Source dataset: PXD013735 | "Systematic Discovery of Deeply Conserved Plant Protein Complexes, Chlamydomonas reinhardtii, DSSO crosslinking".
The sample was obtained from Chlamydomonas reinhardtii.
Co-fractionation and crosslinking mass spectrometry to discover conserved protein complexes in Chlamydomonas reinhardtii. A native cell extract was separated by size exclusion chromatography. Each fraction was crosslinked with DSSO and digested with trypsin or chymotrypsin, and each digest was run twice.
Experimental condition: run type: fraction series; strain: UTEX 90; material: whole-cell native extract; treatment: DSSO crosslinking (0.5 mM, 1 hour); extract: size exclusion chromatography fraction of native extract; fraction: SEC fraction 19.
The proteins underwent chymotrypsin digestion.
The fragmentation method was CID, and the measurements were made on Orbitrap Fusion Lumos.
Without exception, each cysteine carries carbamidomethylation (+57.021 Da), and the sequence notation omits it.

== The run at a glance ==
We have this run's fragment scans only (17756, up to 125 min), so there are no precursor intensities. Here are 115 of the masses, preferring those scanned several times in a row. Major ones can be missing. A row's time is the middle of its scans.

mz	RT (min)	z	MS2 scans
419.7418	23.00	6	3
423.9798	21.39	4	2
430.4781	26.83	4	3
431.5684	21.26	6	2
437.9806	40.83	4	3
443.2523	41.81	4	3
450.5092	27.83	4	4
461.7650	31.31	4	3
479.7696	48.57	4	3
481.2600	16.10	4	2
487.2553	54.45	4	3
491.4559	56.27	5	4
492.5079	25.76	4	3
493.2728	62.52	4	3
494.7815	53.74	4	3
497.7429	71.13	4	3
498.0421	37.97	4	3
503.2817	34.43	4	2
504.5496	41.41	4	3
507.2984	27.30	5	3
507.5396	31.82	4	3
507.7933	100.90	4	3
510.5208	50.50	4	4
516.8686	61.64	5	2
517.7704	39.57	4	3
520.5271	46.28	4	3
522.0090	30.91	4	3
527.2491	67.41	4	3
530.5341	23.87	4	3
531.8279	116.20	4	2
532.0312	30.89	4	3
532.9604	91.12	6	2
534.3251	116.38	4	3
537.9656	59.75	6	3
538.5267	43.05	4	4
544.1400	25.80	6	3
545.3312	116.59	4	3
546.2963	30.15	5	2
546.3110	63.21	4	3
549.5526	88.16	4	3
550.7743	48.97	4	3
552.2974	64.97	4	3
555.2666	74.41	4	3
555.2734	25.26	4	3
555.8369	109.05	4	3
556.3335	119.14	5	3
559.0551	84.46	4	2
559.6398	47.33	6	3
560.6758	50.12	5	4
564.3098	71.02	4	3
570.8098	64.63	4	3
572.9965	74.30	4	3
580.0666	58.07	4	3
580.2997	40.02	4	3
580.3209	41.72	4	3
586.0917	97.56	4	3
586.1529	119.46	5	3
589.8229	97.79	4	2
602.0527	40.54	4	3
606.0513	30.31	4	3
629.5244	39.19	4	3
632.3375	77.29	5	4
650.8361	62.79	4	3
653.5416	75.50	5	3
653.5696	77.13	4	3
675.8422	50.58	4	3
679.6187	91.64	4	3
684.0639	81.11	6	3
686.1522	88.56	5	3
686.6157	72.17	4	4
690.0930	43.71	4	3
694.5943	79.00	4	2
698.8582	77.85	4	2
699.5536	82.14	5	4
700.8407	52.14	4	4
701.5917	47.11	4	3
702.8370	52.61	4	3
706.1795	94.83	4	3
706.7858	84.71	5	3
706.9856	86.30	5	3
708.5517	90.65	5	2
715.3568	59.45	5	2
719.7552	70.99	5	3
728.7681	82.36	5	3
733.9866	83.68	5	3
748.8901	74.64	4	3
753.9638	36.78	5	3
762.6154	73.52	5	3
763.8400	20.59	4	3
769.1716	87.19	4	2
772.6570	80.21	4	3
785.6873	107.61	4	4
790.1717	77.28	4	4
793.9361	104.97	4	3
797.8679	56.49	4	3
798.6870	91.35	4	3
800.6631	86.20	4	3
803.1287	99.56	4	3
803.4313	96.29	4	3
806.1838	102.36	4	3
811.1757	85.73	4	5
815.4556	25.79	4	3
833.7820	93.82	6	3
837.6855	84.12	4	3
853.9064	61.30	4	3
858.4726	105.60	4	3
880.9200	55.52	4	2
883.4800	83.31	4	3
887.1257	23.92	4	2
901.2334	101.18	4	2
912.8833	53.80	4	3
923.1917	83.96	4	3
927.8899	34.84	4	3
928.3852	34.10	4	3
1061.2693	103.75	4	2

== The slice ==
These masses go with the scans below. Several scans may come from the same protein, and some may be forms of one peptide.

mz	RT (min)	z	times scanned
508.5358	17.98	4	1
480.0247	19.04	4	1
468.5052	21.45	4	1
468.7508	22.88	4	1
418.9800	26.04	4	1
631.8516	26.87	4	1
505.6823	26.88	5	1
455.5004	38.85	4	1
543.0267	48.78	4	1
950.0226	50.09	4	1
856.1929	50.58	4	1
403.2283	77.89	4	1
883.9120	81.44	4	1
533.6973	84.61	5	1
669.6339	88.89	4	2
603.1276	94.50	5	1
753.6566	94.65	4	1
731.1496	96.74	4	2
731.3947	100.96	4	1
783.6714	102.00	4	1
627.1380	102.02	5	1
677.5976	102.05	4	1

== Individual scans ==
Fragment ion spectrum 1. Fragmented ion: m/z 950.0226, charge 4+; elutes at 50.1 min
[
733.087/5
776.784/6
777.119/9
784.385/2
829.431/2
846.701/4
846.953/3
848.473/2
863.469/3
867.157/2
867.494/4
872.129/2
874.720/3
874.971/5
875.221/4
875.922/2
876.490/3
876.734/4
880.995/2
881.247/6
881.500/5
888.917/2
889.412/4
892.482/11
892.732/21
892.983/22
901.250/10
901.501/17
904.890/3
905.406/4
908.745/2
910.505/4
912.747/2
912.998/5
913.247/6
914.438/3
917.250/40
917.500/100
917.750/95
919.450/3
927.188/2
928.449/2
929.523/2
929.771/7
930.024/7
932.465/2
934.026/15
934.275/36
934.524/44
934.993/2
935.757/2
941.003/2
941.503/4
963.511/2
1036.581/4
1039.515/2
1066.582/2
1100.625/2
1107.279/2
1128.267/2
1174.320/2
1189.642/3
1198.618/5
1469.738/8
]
Annotated peaks: 776.784: y21 3+; 777.119: y21 3+ iso1; 863.469: b16 2+; 867.157: y24 3+; 867.494: y24 3+ iso1; 880.995: y33 4+; 881.247: y33 4+ iso1; 881.500: y33 4+ iso2; 934.026: p-CH4SO 4+; 934.275: p-CH4SO 4+ iso1; 934.524: p-CH4SO 4+ iso2; 963.511: b18 2+; 1036.581: y19 2+; 1100.625: y20 2+; 1128.267: b31 3+; 1174.320: y33 3+; 1189.642: b33 3+; 1198.618: b11; 1469.738: b14
Leading candidate: FEANGVPRVVEVGDKKAEQVM(ox)GKKAVREKADLAVL
Estimated probability: 0.60
Alternative assignments: none
From: Uncharacterized protein (CHLRE_06g258700v5, A0A2K3DMK8), if the peptide is right

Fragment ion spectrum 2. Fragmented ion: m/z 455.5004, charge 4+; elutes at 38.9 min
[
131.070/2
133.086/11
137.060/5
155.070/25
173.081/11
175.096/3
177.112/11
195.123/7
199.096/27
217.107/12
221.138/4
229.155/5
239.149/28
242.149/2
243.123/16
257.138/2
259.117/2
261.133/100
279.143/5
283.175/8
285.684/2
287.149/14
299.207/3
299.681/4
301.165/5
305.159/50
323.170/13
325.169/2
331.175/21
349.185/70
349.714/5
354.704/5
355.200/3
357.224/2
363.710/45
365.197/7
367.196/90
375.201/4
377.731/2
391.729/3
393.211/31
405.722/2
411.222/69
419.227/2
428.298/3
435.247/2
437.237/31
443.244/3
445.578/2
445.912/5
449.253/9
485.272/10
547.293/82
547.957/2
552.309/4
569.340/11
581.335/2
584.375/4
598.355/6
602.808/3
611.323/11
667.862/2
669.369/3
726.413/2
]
Annotated peaks: 299.207: b3; 299.681: b6 2+; 349.185: y5 2+; 354.704: b7-H2O 2+; 355.200: b7-NH3 2+; 363.710: b7 2+; 365.197: y9 3+; 445.578: y11 3+; 485.272: b5; 547.293: y9 2+; 598.355: b6; 602.808: y10-NH3 2+; 611.323: y10 2+; 667.862: y11 2+; 726.413: b7
Leading candidate: KAVGELQPNGKREVFF
Estimated probability: 0.90
Alternative assignments: none
From: Uncharacterized protein (CHLRE_06g258700v5, A0A2K3DMK8)

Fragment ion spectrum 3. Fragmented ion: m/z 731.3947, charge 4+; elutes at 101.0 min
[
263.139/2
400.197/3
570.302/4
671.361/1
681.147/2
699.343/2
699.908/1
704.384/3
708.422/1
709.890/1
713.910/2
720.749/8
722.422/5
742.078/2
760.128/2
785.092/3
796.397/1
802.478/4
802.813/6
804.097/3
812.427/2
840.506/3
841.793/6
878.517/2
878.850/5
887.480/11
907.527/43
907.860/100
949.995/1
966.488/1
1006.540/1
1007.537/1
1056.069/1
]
Annotated peaks: 263.139: y2; 400.197: y3; 570.302: y5; 671.361: b19 3+; 699.343: y6; 704.384: b20 3+; 742.078: b21 3+; 785.092: b22 3+; 796.397: b15 2+; 804.097: b23 3+; 812.427: y7; 841.793: b24 3+; 887.480: b25 3+; 949.995: b18 2+; 1006.540: b19 2+; 1056.069: b20 2+
Leading candidate: N(deam)HVSGLIDAPEKIESPPILVIEGLHPF
Estimated probability: 0.60
Alternative assignments: none
From: Phosphoribulokinase, chloroplastic (PRKA, P19824), if the peptide is right

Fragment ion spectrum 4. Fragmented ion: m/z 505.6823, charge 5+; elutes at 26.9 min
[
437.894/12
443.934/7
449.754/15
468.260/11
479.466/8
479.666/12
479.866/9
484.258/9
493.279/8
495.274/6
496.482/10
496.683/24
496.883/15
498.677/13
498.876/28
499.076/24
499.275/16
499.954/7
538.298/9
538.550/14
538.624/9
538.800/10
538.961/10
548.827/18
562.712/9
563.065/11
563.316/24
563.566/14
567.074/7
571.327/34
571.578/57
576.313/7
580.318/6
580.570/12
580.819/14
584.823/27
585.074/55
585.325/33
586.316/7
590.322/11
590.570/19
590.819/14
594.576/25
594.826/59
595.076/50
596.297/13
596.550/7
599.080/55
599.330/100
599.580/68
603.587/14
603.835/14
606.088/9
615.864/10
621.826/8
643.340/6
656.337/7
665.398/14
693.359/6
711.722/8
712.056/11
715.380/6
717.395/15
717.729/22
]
Annotated peaks: 538.624: y15 3+; 538.961: y15 3+ iso1; 548.827: b10 2+; 621.826: y11 2+; 717.395: b19 3+; 717.729: b19 3+ iso1
Leading candidate: NQVKALKEGKSVDKPIYNHVSGL
Estimated probability: 0.60
Alternative assignments: none
From: Phosphoribulokinase, chloroplastic (PRKA, P19824), if the peptide is right

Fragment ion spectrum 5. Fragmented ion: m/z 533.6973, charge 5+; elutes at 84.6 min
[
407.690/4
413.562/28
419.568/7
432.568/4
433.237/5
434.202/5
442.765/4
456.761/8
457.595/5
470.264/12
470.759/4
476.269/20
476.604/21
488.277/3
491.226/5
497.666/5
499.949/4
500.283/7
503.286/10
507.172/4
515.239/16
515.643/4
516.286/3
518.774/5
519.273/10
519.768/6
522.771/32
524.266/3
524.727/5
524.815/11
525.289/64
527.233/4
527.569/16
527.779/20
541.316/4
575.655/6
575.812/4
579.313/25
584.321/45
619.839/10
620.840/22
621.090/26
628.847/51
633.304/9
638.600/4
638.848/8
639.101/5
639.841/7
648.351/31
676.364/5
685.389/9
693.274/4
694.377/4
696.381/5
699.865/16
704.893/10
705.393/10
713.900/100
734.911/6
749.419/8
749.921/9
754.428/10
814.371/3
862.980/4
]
Annotated peaks: 419.568: y11 3+; 470.759: b9 2+; 476.269: y13 3+; 476.604: y13 3+ iso1; 499.949: y14 3+; 500.283: y14 3+ iso1; 518.774: b10-H2O 2+; 522.771: y9 2+; 527.779: b10 2+; 575.655: y16 3+; 575.812: b11-NH3 2+; 579.313: y10 2+; 584.321: b11 2+; 619.839: b12 2+; 628.847: y11 2+; 639.841: b13-NH3 2+; 648.351: b13 2+; 685.389: y12 2+; 696.381: b14-NH3 2+; 704.893: b14 2+; 705.393: b14 2+ iso1; 713.900: y13 2+; 749.419: y14 2+; 749.921: y14 2+ iso1; 754.428: b15 2+; 862.980: y16 2+
Leading candidate: LADSKTNPINIAGLVLPHIHIGHAY
Estimated probability: 0.90
Alternative assignments: none
From: FAS1 domain-containing protein (CHLRE_06g278170v5, A0A2K3DP33)

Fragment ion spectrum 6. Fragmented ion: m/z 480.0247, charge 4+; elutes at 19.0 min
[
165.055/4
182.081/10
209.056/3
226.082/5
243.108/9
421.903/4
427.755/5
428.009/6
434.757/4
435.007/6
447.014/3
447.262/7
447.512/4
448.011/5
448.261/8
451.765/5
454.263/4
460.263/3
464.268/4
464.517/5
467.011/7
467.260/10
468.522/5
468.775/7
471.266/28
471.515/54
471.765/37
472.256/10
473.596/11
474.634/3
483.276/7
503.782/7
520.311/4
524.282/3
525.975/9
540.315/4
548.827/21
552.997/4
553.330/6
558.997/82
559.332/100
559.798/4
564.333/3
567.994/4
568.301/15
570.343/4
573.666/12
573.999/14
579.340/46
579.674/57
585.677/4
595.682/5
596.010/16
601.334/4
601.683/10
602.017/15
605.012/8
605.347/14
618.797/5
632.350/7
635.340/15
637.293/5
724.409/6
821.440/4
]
Annotated peaks: 182.081: y1; 226.082: b2-NH3; 243.108: b2; 421.903: y11 3+; 447.262: b8-H2O 2+; 454.263: internal-DKPI; 483.276: y13 3+; 503.782: y9 2+; 520.311: y4; 524.282: b5-NH3; 525.975: y14 3+; 540.315: b10-NH3 2+; 548.827: b10 2+; 558.997: y15 3+; 559.332: y15 3+ iso1; 568.301: y10 2+; 579.340: b16 3+; 579.674: b16 3+ iso1; 601.683: y16 3+; 602.017: y16 3+ iso1; 632.350: y11 2+; 635.340: y5; 724.409: y13 2+; 821.440: y7
Leading candidate: NQVKALKEGKSVDKPIY
Estimated probability: 0.99
Alternative assignments: none
From: Phosphoribulokinase, chloroplastic (PRKA, P19824)

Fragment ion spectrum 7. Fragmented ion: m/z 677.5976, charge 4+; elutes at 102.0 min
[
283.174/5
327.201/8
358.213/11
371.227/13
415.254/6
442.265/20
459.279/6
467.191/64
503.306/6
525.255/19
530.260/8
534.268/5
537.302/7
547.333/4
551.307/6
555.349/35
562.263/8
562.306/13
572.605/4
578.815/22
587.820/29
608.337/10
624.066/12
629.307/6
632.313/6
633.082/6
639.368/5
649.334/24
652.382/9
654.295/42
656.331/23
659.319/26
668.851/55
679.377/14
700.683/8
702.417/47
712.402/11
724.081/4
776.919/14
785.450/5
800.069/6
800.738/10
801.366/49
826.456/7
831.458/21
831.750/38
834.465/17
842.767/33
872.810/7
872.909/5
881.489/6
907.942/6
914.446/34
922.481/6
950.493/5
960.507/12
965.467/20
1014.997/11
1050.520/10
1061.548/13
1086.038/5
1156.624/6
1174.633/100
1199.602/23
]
Annotated peaks: 537.302: y4; 551.307: y15 3+; 608.337: y5; 624.066: y22 4+; 679.377: y6; 712.402: y13 2+; 776.919: y14 2+; 826.456: y15 2+; 831.750: y22 3+; 842.767: b23 3+; 965.467: b17 2+; 1014.997: b18 2+; 1050.520: b19 2+; 1086.038: b20 2+; 1199.602: b22 2+
Leading candidate: LTPLEEDEEVEFEIAKGVAANIKY
Estimated probability: 0.90
Alternative assignments: none
From: Uncharacterized protein (CHLRE_06g258700v5, A0A2K3DMK8)

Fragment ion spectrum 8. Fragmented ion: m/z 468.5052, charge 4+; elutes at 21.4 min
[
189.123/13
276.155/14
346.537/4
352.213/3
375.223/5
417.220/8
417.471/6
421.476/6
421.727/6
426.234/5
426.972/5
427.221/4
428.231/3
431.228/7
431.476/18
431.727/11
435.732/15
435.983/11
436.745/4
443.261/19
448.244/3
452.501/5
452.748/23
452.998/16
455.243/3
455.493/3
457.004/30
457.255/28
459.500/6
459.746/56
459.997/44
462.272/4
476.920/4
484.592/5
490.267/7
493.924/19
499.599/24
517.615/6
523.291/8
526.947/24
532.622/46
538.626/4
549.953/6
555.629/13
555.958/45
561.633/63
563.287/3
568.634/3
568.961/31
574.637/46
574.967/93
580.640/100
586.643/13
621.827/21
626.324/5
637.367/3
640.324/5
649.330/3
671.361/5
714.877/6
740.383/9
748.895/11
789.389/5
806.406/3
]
Annotated peaks: 189.123: y2; 276.155: y3; 375.223: y4; 426.234: b4-NH3; 428.231: b8-NH3 2+; 436.745: b8 2+; 443.261: b4; 476.920: y13 3+; 499.599: b13 3+; 532.622: b14 3+; 538.626: y15 3+; 561.633: b15 3+; 580.640: b16 3+; 621.827: y11 2+; 626.324: y6; 671.361: y12 2+; 714.877: y13 2+; 740.383: b13-NH3 2+; 748.895: b13 2+; 789.389: y7
Leading candidate: KEGKSVDKPIYNHVSGL
Estimated probability: 0.99
Alternative assignments: none
From: Phosphoribulokinase, chloroplastic (PRKA, P19824)

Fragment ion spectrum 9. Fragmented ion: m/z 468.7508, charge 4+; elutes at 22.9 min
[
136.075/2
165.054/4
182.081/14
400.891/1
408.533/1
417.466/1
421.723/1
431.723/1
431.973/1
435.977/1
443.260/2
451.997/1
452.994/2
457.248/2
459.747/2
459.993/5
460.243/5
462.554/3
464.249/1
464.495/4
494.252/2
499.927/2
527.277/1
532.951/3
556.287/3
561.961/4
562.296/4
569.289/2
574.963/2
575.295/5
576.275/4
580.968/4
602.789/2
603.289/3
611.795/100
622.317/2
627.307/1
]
Relative to scan 8, the neutral mass is about 0.98 Da heavier. Recurring here: that scan's b4. Shifted by that mass, divided by the ion's charge: that scan's b13 3+ to 499.927, b14 3+ to 532.951, b15 3+ to 561.961, b16 3+ to 580.968, y6 to 627.307.
Annotated peaks: 136.075: immonium Y; 443.260: b4; 464.249: p-H2O 4+; 464.495: p-NH3 4+; 499.927: b13 3+; 532.951: b14 3+; 556.287: y10-NH3 2+; 561.961: b15 3+; 562.296: b15 3+ iso1; 580.968: b16 3+; 622.317: y11 2+; 627.307: y6
Leading candidate: KEGKSVDKPIYN(deam)HVSGL
Estimated probability: 0.70
Alternative assignments: none
From: Phosphoribulokinase, chloroplastic (PRKA, P19824), if the peptide is right

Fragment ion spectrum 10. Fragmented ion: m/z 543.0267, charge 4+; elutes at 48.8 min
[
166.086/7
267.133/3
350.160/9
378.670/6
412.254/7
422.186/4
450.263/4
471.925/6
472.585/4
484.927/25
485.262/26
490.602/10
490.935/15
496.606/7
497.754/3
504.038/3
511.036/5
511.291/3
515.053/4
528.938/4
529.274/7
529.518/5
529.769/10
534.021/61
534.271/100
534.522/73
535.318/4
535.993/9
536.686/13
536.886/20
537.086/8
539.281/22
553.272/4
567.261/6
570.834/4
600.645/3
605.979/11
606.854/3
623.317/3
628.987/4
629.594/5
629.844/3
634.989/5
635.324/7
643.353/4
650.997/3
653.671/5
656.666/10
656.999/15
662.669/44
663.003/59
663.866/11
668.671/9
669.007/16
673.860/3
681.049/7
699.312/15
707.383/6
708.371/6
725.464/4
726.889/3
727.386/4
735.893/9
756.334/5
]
Annotated peaks: 166.086: y1; 267.133: y2; 350.160: y6 2+; 378.670: y7 2+; 422.186: y8 2+; 450.263: b8 2+; 471.925: b14 3+; 490.935: b15 3+; 535.318: b10 2+; 539.281: y5; 570.834: b11 2+; 605.979: b18 3+; 634.989: b19 3+; 635.324: b19 3+ iso1; 663.866: b13 2+; 668.671: b20 3+; 669.007: b20 3+ iso1; 699.312: y6; 707.383: b14 2+; 726.889: b15-H2O 2+; 727.386: b15-NH3 2+; 735.893: b15 2+; 756.334: y7
Leading candidate: DKDKTVVIGLAADSGCGKSTF
Estimated probability: 0.99
Alternative assignments: none
From: Phosphoribulokinase, chloroplastic (PRKA, P19824)

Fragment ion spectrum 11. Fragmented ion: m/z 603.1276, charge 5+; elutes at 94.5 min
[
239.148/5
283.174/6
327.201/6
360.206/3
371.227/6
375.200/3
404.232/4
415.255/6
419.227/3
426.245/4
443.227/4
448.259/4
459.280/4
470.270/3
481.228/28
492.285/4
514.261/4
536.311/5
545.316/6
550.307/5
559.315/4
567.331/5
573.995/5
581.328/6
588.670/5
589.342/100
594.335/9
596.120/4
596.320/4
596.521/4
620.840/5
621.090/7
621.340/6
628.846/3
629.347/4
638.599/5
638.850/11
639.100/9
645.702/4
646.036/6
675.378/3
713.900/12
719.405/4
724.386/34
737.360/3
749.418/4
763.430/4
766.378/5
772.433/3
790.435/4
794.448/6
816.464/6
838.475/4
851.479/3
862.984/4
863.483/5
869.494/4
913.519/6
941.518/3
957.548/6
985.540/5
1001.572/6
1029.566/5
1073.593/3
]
Against scan 5, this peptide measures about 347.15 Da heavier. Recurring here: that scan's y11 2+, y13 2+, y14 2+ and y16 2+.
Annotated peaks: 443.227: b4-H2O; 514.261: b5-H2O; 628.846: y11 2+; 629.347: y11 2+ iso1; 645.702: y18 3+; 646.036: y18 3+ iso1; 713.900: y13 2+; 749.418: y14 2+; 772.433: b22 3+; 862.984: y16 2+; 863.483: y16 2+ iso1
Leading candidate: EAFLADSKTNPINIAGLVLPHIHIGHAY
Estimated probability: 0.60
Alternative assignments: none
From: FAS1 domain-containing protein (CHLRE_06g278170v5, A0A2K3DP33), if the peptide is right

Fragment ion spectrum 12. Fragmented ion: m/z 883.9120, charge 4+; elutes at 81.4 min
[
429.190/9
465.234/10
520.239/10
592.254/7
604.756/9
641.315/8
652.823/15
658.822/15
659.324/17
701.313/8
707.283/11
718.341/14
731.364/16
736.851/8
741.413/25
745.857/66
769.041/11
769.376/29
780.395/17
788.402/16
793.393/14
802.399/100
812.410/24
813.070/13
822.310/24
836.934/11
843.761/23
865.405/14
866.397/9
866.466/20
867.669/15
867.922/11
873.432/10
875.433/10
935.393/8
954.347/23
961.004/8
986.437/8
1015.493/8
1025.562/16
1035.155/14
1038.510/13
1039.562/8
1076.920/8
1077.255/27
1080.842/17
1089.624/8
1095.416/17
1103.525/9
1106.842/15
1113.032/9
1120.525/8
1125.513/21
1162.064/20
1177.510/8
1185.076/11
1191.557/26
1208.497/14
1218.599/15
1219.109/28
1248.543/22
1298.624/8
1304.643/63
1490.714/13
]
Annotated peaks: 429.190: y3; 592.254: y4; 604.756: y9 2+; 707.283: y5; 780.395: b17 2+; 822.310: y6; 836.934: b18 2+; 935.393: y7; 986.437: y16 2+; 1095.416: y8; 1103.525: b23-H2O 2+; 1162.064: b24 2+; 1208.497: y9; 1218.599: b25 2+; 1219.109: b25 2+ iso1; 1298.624: b26 2+
Leading candidate: GGVPKPPAGGNPDSNTLISDM(ox)TTVICLDDYHCL selected as M+2
Estimated probability: 0.90
Alternative assignments: none
From: Phosphoribulokinase, chloroplastic (PRKA, P19824)

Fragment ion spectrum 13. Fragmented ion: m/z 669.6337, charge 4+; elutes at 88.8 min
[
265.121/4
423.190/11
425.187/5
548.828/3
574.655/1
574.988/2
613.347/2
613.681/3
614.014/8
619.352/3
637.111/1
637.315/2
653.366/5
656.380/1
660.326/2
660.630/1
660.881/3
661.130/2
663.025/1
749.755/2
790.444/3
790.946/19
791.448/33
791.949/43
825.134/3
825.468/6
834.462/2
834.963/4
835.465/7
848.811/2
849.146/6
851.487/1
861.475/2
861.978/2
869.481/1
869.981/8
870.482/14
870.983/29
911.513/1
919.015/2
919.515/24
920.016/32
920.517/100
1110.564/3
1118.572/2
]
Annotated peaks: 825.134: b23 3+; 825.468: b23 3+ iso1; 848.811: b24 3+; 849.146: b24 3+ iso1; 851.487: b16 2+; 861.475: y8
Leading candidate: VGTRQELVVHVVDGVLITTQTARAL
Estimated probability: 0.45
Alternative assignments: AAAGVRPHVIGRSRKQKIALDADFV 0.10
More than one peptide fits the precursor and some of the fragments.
From: FAS1 domain-containing protein (CHLRE_06g278170v5, A0A2K3DP33), if the peptide is right

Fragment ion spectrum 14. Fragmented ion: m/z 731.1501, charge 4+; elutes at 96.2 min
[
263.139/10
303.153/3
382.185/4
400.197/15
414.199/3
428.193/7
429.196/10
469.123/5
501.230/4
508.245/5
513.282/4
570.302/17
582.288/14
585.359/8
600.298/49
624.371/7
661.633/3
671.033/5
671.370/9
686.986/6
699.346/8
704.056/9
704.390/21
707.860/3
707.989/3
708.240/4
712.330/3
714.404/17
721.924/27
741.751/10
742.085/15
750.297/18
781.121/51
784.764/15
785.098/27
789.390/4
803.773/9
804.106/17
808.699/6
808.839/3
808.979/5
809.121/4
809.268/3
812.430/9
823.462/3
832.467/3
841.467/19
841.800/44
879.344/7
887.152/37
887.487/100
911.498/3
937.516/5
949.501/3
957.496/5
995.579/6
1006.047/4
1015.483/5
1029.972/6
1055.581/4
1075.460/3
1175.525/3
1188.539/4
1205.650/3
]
Annotated peaks: 263.139: y2; 382.185: y3-H2O; 400.197: y3; 513.282: y4; 570.302: y5; 671.033: b19 3+; 671.370: b19 3+ iso1; 699.346: y6; 704.056: b20 3+; 704.390: b20 3+ iso1; 741.751: b21 3+; 742.085: b21 3+ iso1; 784.764: b22 3+; 785.098: b22 3+ iso1; 803.773: b23 3+; 804.106: b23 3+ iso1; 812.430: y7; 841.467: b24 3+; 841.800: b24 3+ iso1; 887.152: b25 3+; 887.487: b25 3+ iso1; 911.498: y8; 949.501: b18 2+; 1006.047: b19 2+; 1055.581: b20 2+
Leading candidate: NHVSGLIDAPEKIESPPILVIEGLHPF
Estimated probability: 0.90
Alternative assignments: none
From: Phosphoribulokinase, chloroplastic (PRKA, P19824)

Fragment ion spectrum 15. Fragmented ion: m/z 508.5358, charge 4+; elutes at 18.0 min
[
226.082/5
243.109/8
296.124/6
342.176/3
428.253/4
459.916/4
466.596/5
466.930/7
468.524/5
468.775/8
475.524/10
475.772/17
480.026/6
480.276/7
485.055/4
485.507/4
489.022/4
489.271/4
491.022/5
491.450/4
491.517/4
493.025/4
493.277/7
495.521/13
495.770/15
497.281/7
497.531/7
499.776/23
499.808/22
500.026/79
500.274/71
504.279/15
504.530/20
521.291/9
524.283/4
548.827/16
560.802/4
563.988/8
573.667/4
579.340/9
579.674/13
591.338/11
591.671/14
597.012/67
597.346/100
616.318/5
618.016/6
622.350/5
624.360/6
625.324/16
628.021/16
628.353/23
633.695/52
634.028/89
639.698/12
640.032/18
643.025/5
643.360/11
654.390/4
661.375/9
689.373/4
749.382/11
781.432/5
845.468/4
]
Compared with scan 6, this peptide measures about 114.04 Da heavier. Recurring here: scan 6's b2, b10 2+ and b16 3+. Shifted by that mass, divided by the ion's charge: scan 6's y1 to 296.124 (y2 here), y5 to 749.382 (y6 here), y9 2+ to 560.802 (y10 2+ here), y10 2+ to 625.324 (y11 2+ here), y11 2+ to 689.373 (y12 2+ here).
Annotated peaks: 226.082: b2-NH3; 243.109: b2; 296.124: y2; 342.176: b3; 428.253: b12 3+; 459.916: y12 3+; 466.596: b13 3+; 466.930: b13 3+ iso1; 475.772: b9-H2O 2+; 480.026: y17 4+; 480.276: y17 4+ iso1; 504.279: p-NH3 4+; 504.530: p-NH3 4+ iso1; 521.291: y14 3+; 524.283: b5-NH3; 548.827: b10 2+; 560.802: y10 2+; 563.988: y15 3+; 579.340: b16 3+; 579.674: b16 3+ iso1; 597.012: y16 3+; 597.346: y16 3+ iso1; 616.318: y11-H2O 2+; 625.324: y11 2+; 633.695: b17 3+; 634.028: b17 3+ iso1; 639.698: y17 3+; 640.032: y17 3+ iso1; 654.390: b6; 689.373: y12 2+; 749.382: y6; 781.432: y14 2+
Leading candidate: NQVKALKEGKSVDKPIYN
Estimated probability: 0.99
Alternative assignments: none
From: Phosphoribulokinase, chloroplastic (PRKA, P19824)

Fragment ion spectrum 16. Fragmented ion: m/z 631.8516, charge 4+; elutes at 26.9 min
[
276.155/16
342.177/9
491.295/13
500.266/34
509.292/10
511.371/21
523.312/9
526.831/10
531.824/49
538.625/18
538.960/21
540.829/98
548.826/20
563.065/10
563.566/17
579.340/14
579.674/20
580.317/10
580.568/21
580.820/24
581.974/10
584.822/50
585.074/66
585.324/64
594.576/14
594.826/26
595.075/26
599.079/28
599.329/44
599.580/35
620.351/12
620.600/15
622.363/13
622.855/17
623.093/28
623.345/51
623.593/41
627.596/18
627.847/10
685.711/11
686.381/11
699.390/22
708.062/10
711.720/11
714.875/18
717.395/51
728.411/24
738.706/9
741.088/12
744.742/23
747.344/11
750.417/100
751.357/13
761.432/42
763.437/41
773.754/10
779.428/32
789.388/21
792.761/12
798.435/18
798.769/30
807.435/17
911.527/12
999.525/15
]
Relative to scan 15, this peptide measures about 493.26 Da heavier. Shared peaks include scan 15's b3, b10 2+ and b16 3+. Moved by the same mass, divided by the ion's charge: scan 15's y2 to 789.388 (y7 here), y10 2+ to 807.435 (y15 2+ here), y14 3+ to 685.711 (y19 3+ here), y15 3+ to 728.411 (y20 3+ here), y16 3+ to 761.432 (y21 3+ here).
Annotated peaks: 276.155: y3; 342.177: b3; 500.266: y9 2+; 509.292: b14 3+; 538.625: y15 3+; 538.960: y15 3+ iso1; 548.826: b10 2+; 579.340: b16 3+; 579.674: b16 3+ iso1; 627.596: p-NH3 4+; 627.847: p-NH3 4+ iso1; 685.711: y19 3+; 699.390: b13 2+; 714.875: y13 2+; 717.395: b19 3+; 728.411: y20 3+; 750.417: b20 3+; 761.432: y21 3+; 763.437: b14 2+; 779.428: b21 3+; 789.388: y7; 798.435: b22 3+; 798.769: b22 3+ iso1; 807.435: y15 2+; 911.527: b8; 999.525: y9
Leading candidate: NQVKALKEGKSVDKPIYNHVSGL
Estimated probability: 0.99
Alternative assignments: none
From: Phosphoribulokinase, chloroplastic (PRKA, P19824)

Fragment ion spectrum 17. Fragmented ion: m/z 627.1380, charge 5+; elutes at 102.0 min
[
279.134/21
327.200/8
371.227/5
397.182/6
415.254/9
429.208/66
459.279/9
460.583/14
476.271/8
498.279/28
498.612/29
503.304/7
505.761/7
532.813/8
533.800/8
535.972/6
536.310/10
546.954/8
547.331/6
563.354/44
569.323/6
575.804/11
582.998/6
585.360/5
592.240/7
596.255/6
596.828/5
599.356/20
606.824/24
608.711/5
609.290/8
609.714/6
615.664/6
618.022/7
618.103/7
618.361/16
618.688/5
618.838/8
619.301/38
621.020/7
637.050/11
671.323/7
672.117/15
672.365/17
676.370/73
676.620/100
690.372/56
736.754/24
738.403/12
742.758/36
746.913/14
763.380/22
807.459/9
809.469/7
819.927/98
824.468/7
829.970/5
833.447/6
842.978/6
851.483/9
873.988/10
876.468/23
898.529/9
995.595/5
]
Annotated peaks: 429.208: b4; 460.583: b13 3+; 498.279: b14 3+; 498.612: b14 3+ iso1; 533.800: b10 2+; 535.972: b15 3+; 536.310: b15 3+ iso1; 546.954: y15 3+; 569.323: b11 2+; 671.323: y12 2+; 690.372: b13 2+; 738.403: b14-NH3 2+; 746.913: b14 2+; 763.380: y14 2+; 819.927: y15 2+; 829.970: b16-H2O 2+; 876.468: y16 2+
Leading candidate: NAKDPRLTAVANQIIALIISDHVHVGDSY selected as M+1
Estimated probability: 0.90
Alternative assignments: none
From: FAS1 domain-containing protein (CHLRE_06g278170v5, A0A2K3DP33)

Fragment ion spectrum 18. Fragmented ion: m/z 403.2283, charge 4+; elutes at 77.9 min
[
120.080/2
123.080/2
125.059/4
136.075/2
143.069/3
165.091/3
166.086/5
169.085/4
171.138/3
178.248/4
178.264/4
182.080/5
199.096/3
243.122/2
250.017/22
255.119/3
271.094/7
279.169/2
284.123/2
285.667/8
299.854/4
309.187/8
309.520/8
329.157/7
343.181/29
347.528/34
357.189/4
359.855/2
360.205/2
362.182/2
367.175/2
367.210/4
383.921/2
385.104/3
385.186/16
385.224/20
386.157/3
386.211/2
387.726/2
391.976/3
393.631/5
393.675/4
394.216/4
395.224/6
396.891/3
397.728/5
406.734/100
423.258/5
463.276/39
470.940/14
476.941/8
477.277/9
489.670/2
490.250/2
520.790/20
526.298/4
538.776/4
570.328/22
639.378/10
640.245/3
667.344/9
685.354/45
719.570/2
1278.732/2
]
Annotated peaks: 120.080: immonium F; 136.075: immonium Y; 182.080: y1; 285.667: b5 2+; 309.187: b8 3+; 309.520: b8 3+ iso1; 343.181: y5 2+; 347.528: b9 3+; 397.728: b7-H2O 2+; 406.734: b7 2+; 423.258: y3; 463.276: b8 2+; 476.941: b12 3+; 477.277: b12 3+ iso1; 520.790: b9 2+; 570.328: b5; 667.344: y5-H2O; 685.354: y5
Leading candidate: DKRVAELLDFKIY
Estimated probability: 0.95
Alternative assignments: none
From: Phosphoribulokinase, chloroplastic (PRKA, P19824)

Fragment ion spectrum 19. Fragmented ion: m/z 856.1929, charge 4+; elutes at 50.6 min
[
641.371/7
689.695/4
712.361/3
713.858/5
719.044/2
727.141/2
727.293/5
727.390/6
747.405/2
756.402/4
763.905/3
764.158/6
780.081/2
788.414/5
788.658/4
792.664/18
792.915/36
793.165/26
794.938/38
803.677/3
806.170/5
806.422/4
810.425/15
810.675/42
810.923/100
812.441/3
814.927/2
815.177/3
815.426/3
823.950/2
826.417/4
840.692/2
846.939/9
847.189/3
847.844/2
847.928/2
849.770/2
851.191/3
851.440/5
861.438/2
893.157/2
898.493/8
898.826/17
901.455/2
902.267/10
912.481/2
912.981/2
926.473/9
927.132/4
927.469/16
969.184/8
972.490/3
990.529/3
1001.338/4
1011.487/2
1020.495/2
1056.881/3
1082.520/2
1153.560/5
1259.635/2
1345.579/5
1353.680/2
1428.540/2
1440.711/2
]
Annotated peaks: 641.371: b5; 689.695: b18 3+; 727.293: y6; 756.402: b20 3+; 780.081: b21 3+; 826.417: b14 2+; 851.191: p-H2O 4+; 851.440: p-NH3 4+; 898.493: b24 3+; 898.826: b24 3+ iso1; 926.473: b16 2+; 927.132: y25 3+; 927.469: y25 3+ iso1; 969.184: b26 3+; 972.490: b8; 990.529: b17 2+; 1011.487: y8; 1082.520: y9; 1153.560: y10; 1353.680: y12; 1440.711: y13
Leading candidate: KIQRDMAERGHSLESIKSSIAARKPDFDAY selected as M+2
Estimated probability: 0.90
Alternative assignments: none
From: Phosphoribulokinase, chloroplastic (PRKA, P19824)

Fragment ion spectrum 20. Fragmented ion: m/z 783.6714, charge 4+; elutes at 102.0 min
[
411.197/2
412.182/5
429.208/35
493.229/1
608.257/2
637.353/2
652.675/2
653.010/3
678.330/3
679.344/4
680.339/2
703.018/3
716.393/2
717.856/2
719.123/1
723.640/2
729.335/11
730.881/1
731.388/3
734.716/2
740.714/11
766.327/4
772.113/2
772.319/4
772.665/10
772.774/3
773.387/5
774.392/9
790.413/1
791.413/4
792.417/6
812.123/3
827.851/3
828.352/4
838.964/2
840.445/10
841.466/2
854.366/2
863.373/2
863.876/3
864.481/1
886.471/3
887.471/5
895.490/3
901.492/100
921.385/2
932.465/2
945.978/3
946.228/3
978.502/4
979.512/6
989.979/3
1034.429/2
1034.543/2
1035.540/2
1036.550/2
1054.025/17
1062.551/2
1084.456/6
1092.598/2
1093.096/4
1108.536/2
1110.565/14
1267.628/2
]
Annotated peaks: 411.197: b4-H2O; 412.182: b4-NH3; 429.208: b4; 838.964: b16 2+; 864.481: b24 3+; 901.492: y25 3+
Leading candidate: NAKDPRLTAVANQIIALIISDHVHVGDSY selected as M+1
Estimated probability: 0.40
Alternative assignments: none
From: FAS1 domain-containing protein (CHLRE_06g278170v5, A0A2K3DP33), if the peptide is right

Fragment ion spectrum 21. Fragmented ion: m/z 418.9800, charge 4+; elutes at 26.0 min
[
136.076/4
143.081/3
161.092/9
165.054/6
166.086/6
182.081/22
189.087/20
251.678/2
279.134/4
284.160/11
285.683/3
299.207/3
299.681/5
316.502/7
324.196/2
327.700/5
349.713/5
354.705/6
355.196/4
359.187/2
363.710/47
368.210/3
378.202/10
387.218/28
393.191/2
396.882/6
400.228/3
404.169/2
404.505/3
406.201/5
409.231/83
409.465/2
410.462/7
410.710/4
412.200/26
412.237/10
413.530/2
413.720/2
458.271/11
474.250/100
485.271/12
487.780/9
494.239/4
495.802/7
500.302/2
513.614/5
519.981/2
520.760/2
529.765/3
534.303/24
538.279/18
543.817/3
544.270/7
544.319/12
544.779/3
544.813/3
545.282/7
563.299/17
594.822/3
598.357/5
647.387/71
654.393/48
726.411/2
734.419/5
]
Relative to scan 2, this peptide measures about 146.08 Da lighter. Shared peaks include that scan's b3, b5, b6, b6 2+, b7 and b7 2+. Moved by the same mass, divided by the ion's charge: that scan's y9 2+ to 474.250 (y8 2+ here), y9 3+ to 316.502 (y8 3+ here), y10 2+ to 538.279 (y9 2+ here), y11 2+ to 594.822 (y10 2+ here), y11 3+ to 396.882 (y10 3+ here).
Annotated peaks: 166.086: y1; 299.207: b3; 299.681: b6 2+; 316.502: y8 3+; 354.705: b7-H2O 2+; 355.196: b7-NH3 2+; 359.187: y9 3+; 363.710: b7 2+; 368.210: y6 2+; 396.882: y10 3+; 412.237: b8 2+; 474.250: y8 2+; 485.271: b5; 529.765: y9-NH3 2+; 538.279: y9 2+; 594.822: y10 2+; 598.357: b6; 726.411: b7
Leading candidate: KAVGELQPN(deam)GKREVF
Estimated probability: 0.95
Alternative assignments: none
From: Uncharacterized protein (CHLRE_06g258700v5, A0A2K3DMK8)

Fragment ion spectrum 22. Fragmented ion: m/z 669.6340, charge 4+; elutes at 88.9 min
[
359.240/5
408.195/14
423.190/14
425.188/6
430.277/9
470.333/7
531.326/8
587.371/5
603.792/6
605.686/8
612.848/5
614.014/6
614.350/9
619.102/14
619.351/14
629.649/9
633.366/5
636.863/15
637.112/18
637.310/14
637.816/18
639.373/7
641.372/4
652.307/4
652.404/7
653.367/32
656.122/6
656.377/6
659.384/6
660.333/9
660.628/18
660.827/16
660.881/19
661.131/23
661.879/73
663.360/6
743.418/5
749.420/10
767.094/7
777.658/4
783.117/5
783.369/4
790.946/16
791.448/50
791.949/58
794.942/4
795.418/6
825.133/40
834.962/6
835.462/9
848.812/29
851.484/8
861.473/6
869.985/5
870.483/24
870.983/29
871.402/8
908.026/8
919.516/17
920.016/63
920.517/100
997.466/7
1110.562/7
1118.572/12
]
Annotated peaks: 359.240: y3; 430.277: y4; 531.326: y5; 605.686: b17 3+; 639.373: b18 3+; 641.372: y6-H2O; 659.384: y6; 749.420: b21 3+; 794.942: b15 2+; 825.133: b23 3+; 848.812: b24 3+; 851.484: b16 2+; 861.473: y8; 908.026: b17 2+
Leading candidate: VGTRQELVVHVVDGVLITTQTARAL
Estimated probability: 0.90
Alternative assignments: none
From: FAS1 domain-containing protein (CHLRE_06g278170v5, A0A2K3DP33)

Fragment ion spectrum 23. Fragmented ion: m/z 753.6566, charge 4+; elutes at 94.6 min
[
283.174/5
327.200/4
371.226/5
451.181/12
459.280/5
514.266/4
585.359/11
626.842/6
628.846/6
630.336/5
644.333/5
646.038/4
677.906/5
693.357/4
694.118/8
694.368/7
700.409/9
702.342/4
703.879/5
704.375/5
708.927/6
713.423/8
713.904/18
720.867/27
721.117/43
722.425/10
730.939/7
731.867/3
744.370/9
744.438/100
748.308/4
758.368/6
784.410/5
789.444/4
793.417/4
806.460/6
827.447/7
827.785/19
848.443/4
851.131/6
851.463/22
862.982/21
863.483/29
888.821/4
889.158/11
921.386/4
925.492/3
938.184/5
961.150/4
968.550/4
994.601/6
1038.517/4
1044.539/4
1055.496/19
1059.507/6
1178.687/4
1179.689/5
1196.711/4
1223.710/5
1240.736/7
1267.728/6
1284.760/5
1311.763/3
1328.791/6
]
Compared with scan 5, this peptide measures about 347.15 Da heavier. The peaks in common include scan 5's y11 2+, y13 2+ and y16 2+. Moved by the same mass, divided by the ion's charge: that scan's b9 2+ to 644.333 (b12 2+ here), b12 2+ to 793.417 (b15 2+ here).
Annotated peaks: 514.266: b5-H2O; 628.846: y11 2+; 644.333: b12 2+; 713.904: y13 2+; 784.410: b15-H2O 2+; 793.417: b15 2+; 827.447: y23 3+; 827.785: y23 3+ iso1; 851.131: y24 3+; 862.982: y16 2+; 863.483: y16 2+ iso1; 888.821: y25 3+; 889.158: y25 3+ iso1; 1044.539: y9; 1059.507: b10-H2O
Leading candidate: EAFLADSKTNPINIAGLVLPHIHIGHAY
Estimated probability: 0.90
Alternative assignments: none
From: FAS1 domain-containing protein (CHLRE_06g278170v5, A0A2K3DP33)

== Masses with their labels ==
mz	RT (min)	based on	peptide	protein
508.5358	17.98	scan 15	NQVKALKEGKSVDKPIYN	PRKA
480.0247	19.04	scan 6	NQVKALKEGKSVDKPIY	PRKA
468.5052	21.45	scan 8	KEGKSVDKPIYNHVSGL	PRKA
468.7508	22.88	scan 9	KEGKSVDKPIYN(deam)HVSGL (uncertain)	PRKA, if the peptide is right
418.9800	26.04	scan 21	KAVGELQPN(deam)GKREVF	Uncharacterized protein (A0A2K3DMK8)
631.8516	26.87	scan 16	NQVKALKEGKSVDKPIYNHVSGL	PRKA
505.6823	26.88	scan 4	NQVKALKEGKSVDKPIYNHVSGL (uncertain)	PRKA, if the peptide is right
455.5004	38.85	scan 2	KAVGELQPNGKREVFF	Uncharacterized protein (A0A2K3DMK8)
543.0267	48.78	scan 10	DKDKTVVIGLAADSGCGKSTF	PRKA
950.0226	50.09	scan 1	FEANGVPRVVEVGDKKAEQVM(ox)GKKAVREKADLAVL (uncertain)	Uncharacterized protein (A0A2K3DMK8), if the peptide is right
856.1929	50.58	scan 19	KIQRDMAERGHSLESIKSSIAARKPDFDAY selected as M+2	PRKA
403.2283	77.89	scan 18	DKRVAELLDFKIY	PRKA
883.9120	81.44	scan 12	GGVPKPPAGGNPDSNTLISDM(ox)TTVICLDDYHCL selected as M+2	PRKA
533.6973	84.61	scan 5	LADSKTNPINIAGLVLPHIHIGHAY	FAS1 domain-containing protein (A0A2K3DP33)
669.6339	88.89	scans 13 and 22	VGTRQELVVHVVDGVLITTQTARAL	FAS1 domain-containing protein (A0A2K3DP33)
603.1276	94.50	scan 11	EAFLADSKTNPINIAGLVLPHIHIGHAY (uncertain)	FAS1 domain-containing protein (A0A2K3DP33), if the peptide is right
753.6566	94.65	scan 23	EAFLADSKTNPINIAGLVLPHIHIGHAY	FAS1 domain-containing protein (A0A2K3DP33)
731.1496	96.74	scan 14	NHVSGLIDAPEKIESPPILVIEGLHPF	PRKA
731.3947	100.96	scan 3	N(deam)HVSGLIDAPEKIESPPILVIEGLHPF (uncertain)	PRKA, if the peptide is right
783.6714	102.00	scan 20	NAKDPRLTAVANQIIALIISDHVHVGDSY selected as M+1 (only a guess)	FAS1 domain-containing protein (A0A2K3DP33), if the peptide is right
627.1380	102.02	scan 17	NAKDPRLTAVANQIIALIISDHVHVGDSY selected as M+1	FAS1 domain-containing protein (A0A2K3DP33)
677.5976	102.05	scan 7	LTPLEEDEEVEFEIAKGVAANIKY	Uncharacterized protein (A0A2K3DMK8)

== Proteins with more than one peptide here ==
- Scans 2, 7 and 21: 3 peptides of Uncharacterized protein (CHLRE_06g258700v5, A0A2K3DMK8). These scans cover residues 770-809 of its 946 residues. Scan 1 may belong here too.
- Scans 5, 17, 22 and 23: 4 peptides of FAS1 domain-containing protein (CHLRE_06g278170v5, A0A2K3DP33). These scans cover residues 347-371, 461-489 and 1204-1231 of its 1299 residues. Scans 11, 13 and 20 may belong here too.
- Scans 6, 8, 10, 12, 14, 15, 16, 18 and 19: 9 peptides of Phosphoribulokinase, chloroplastic (PRKA, P19824). These scans cover residues 32-52, 61-93, 118-161, 163-175 and 187-216 of its 375 residues. Scans 3, 4 and 9 may belong here too.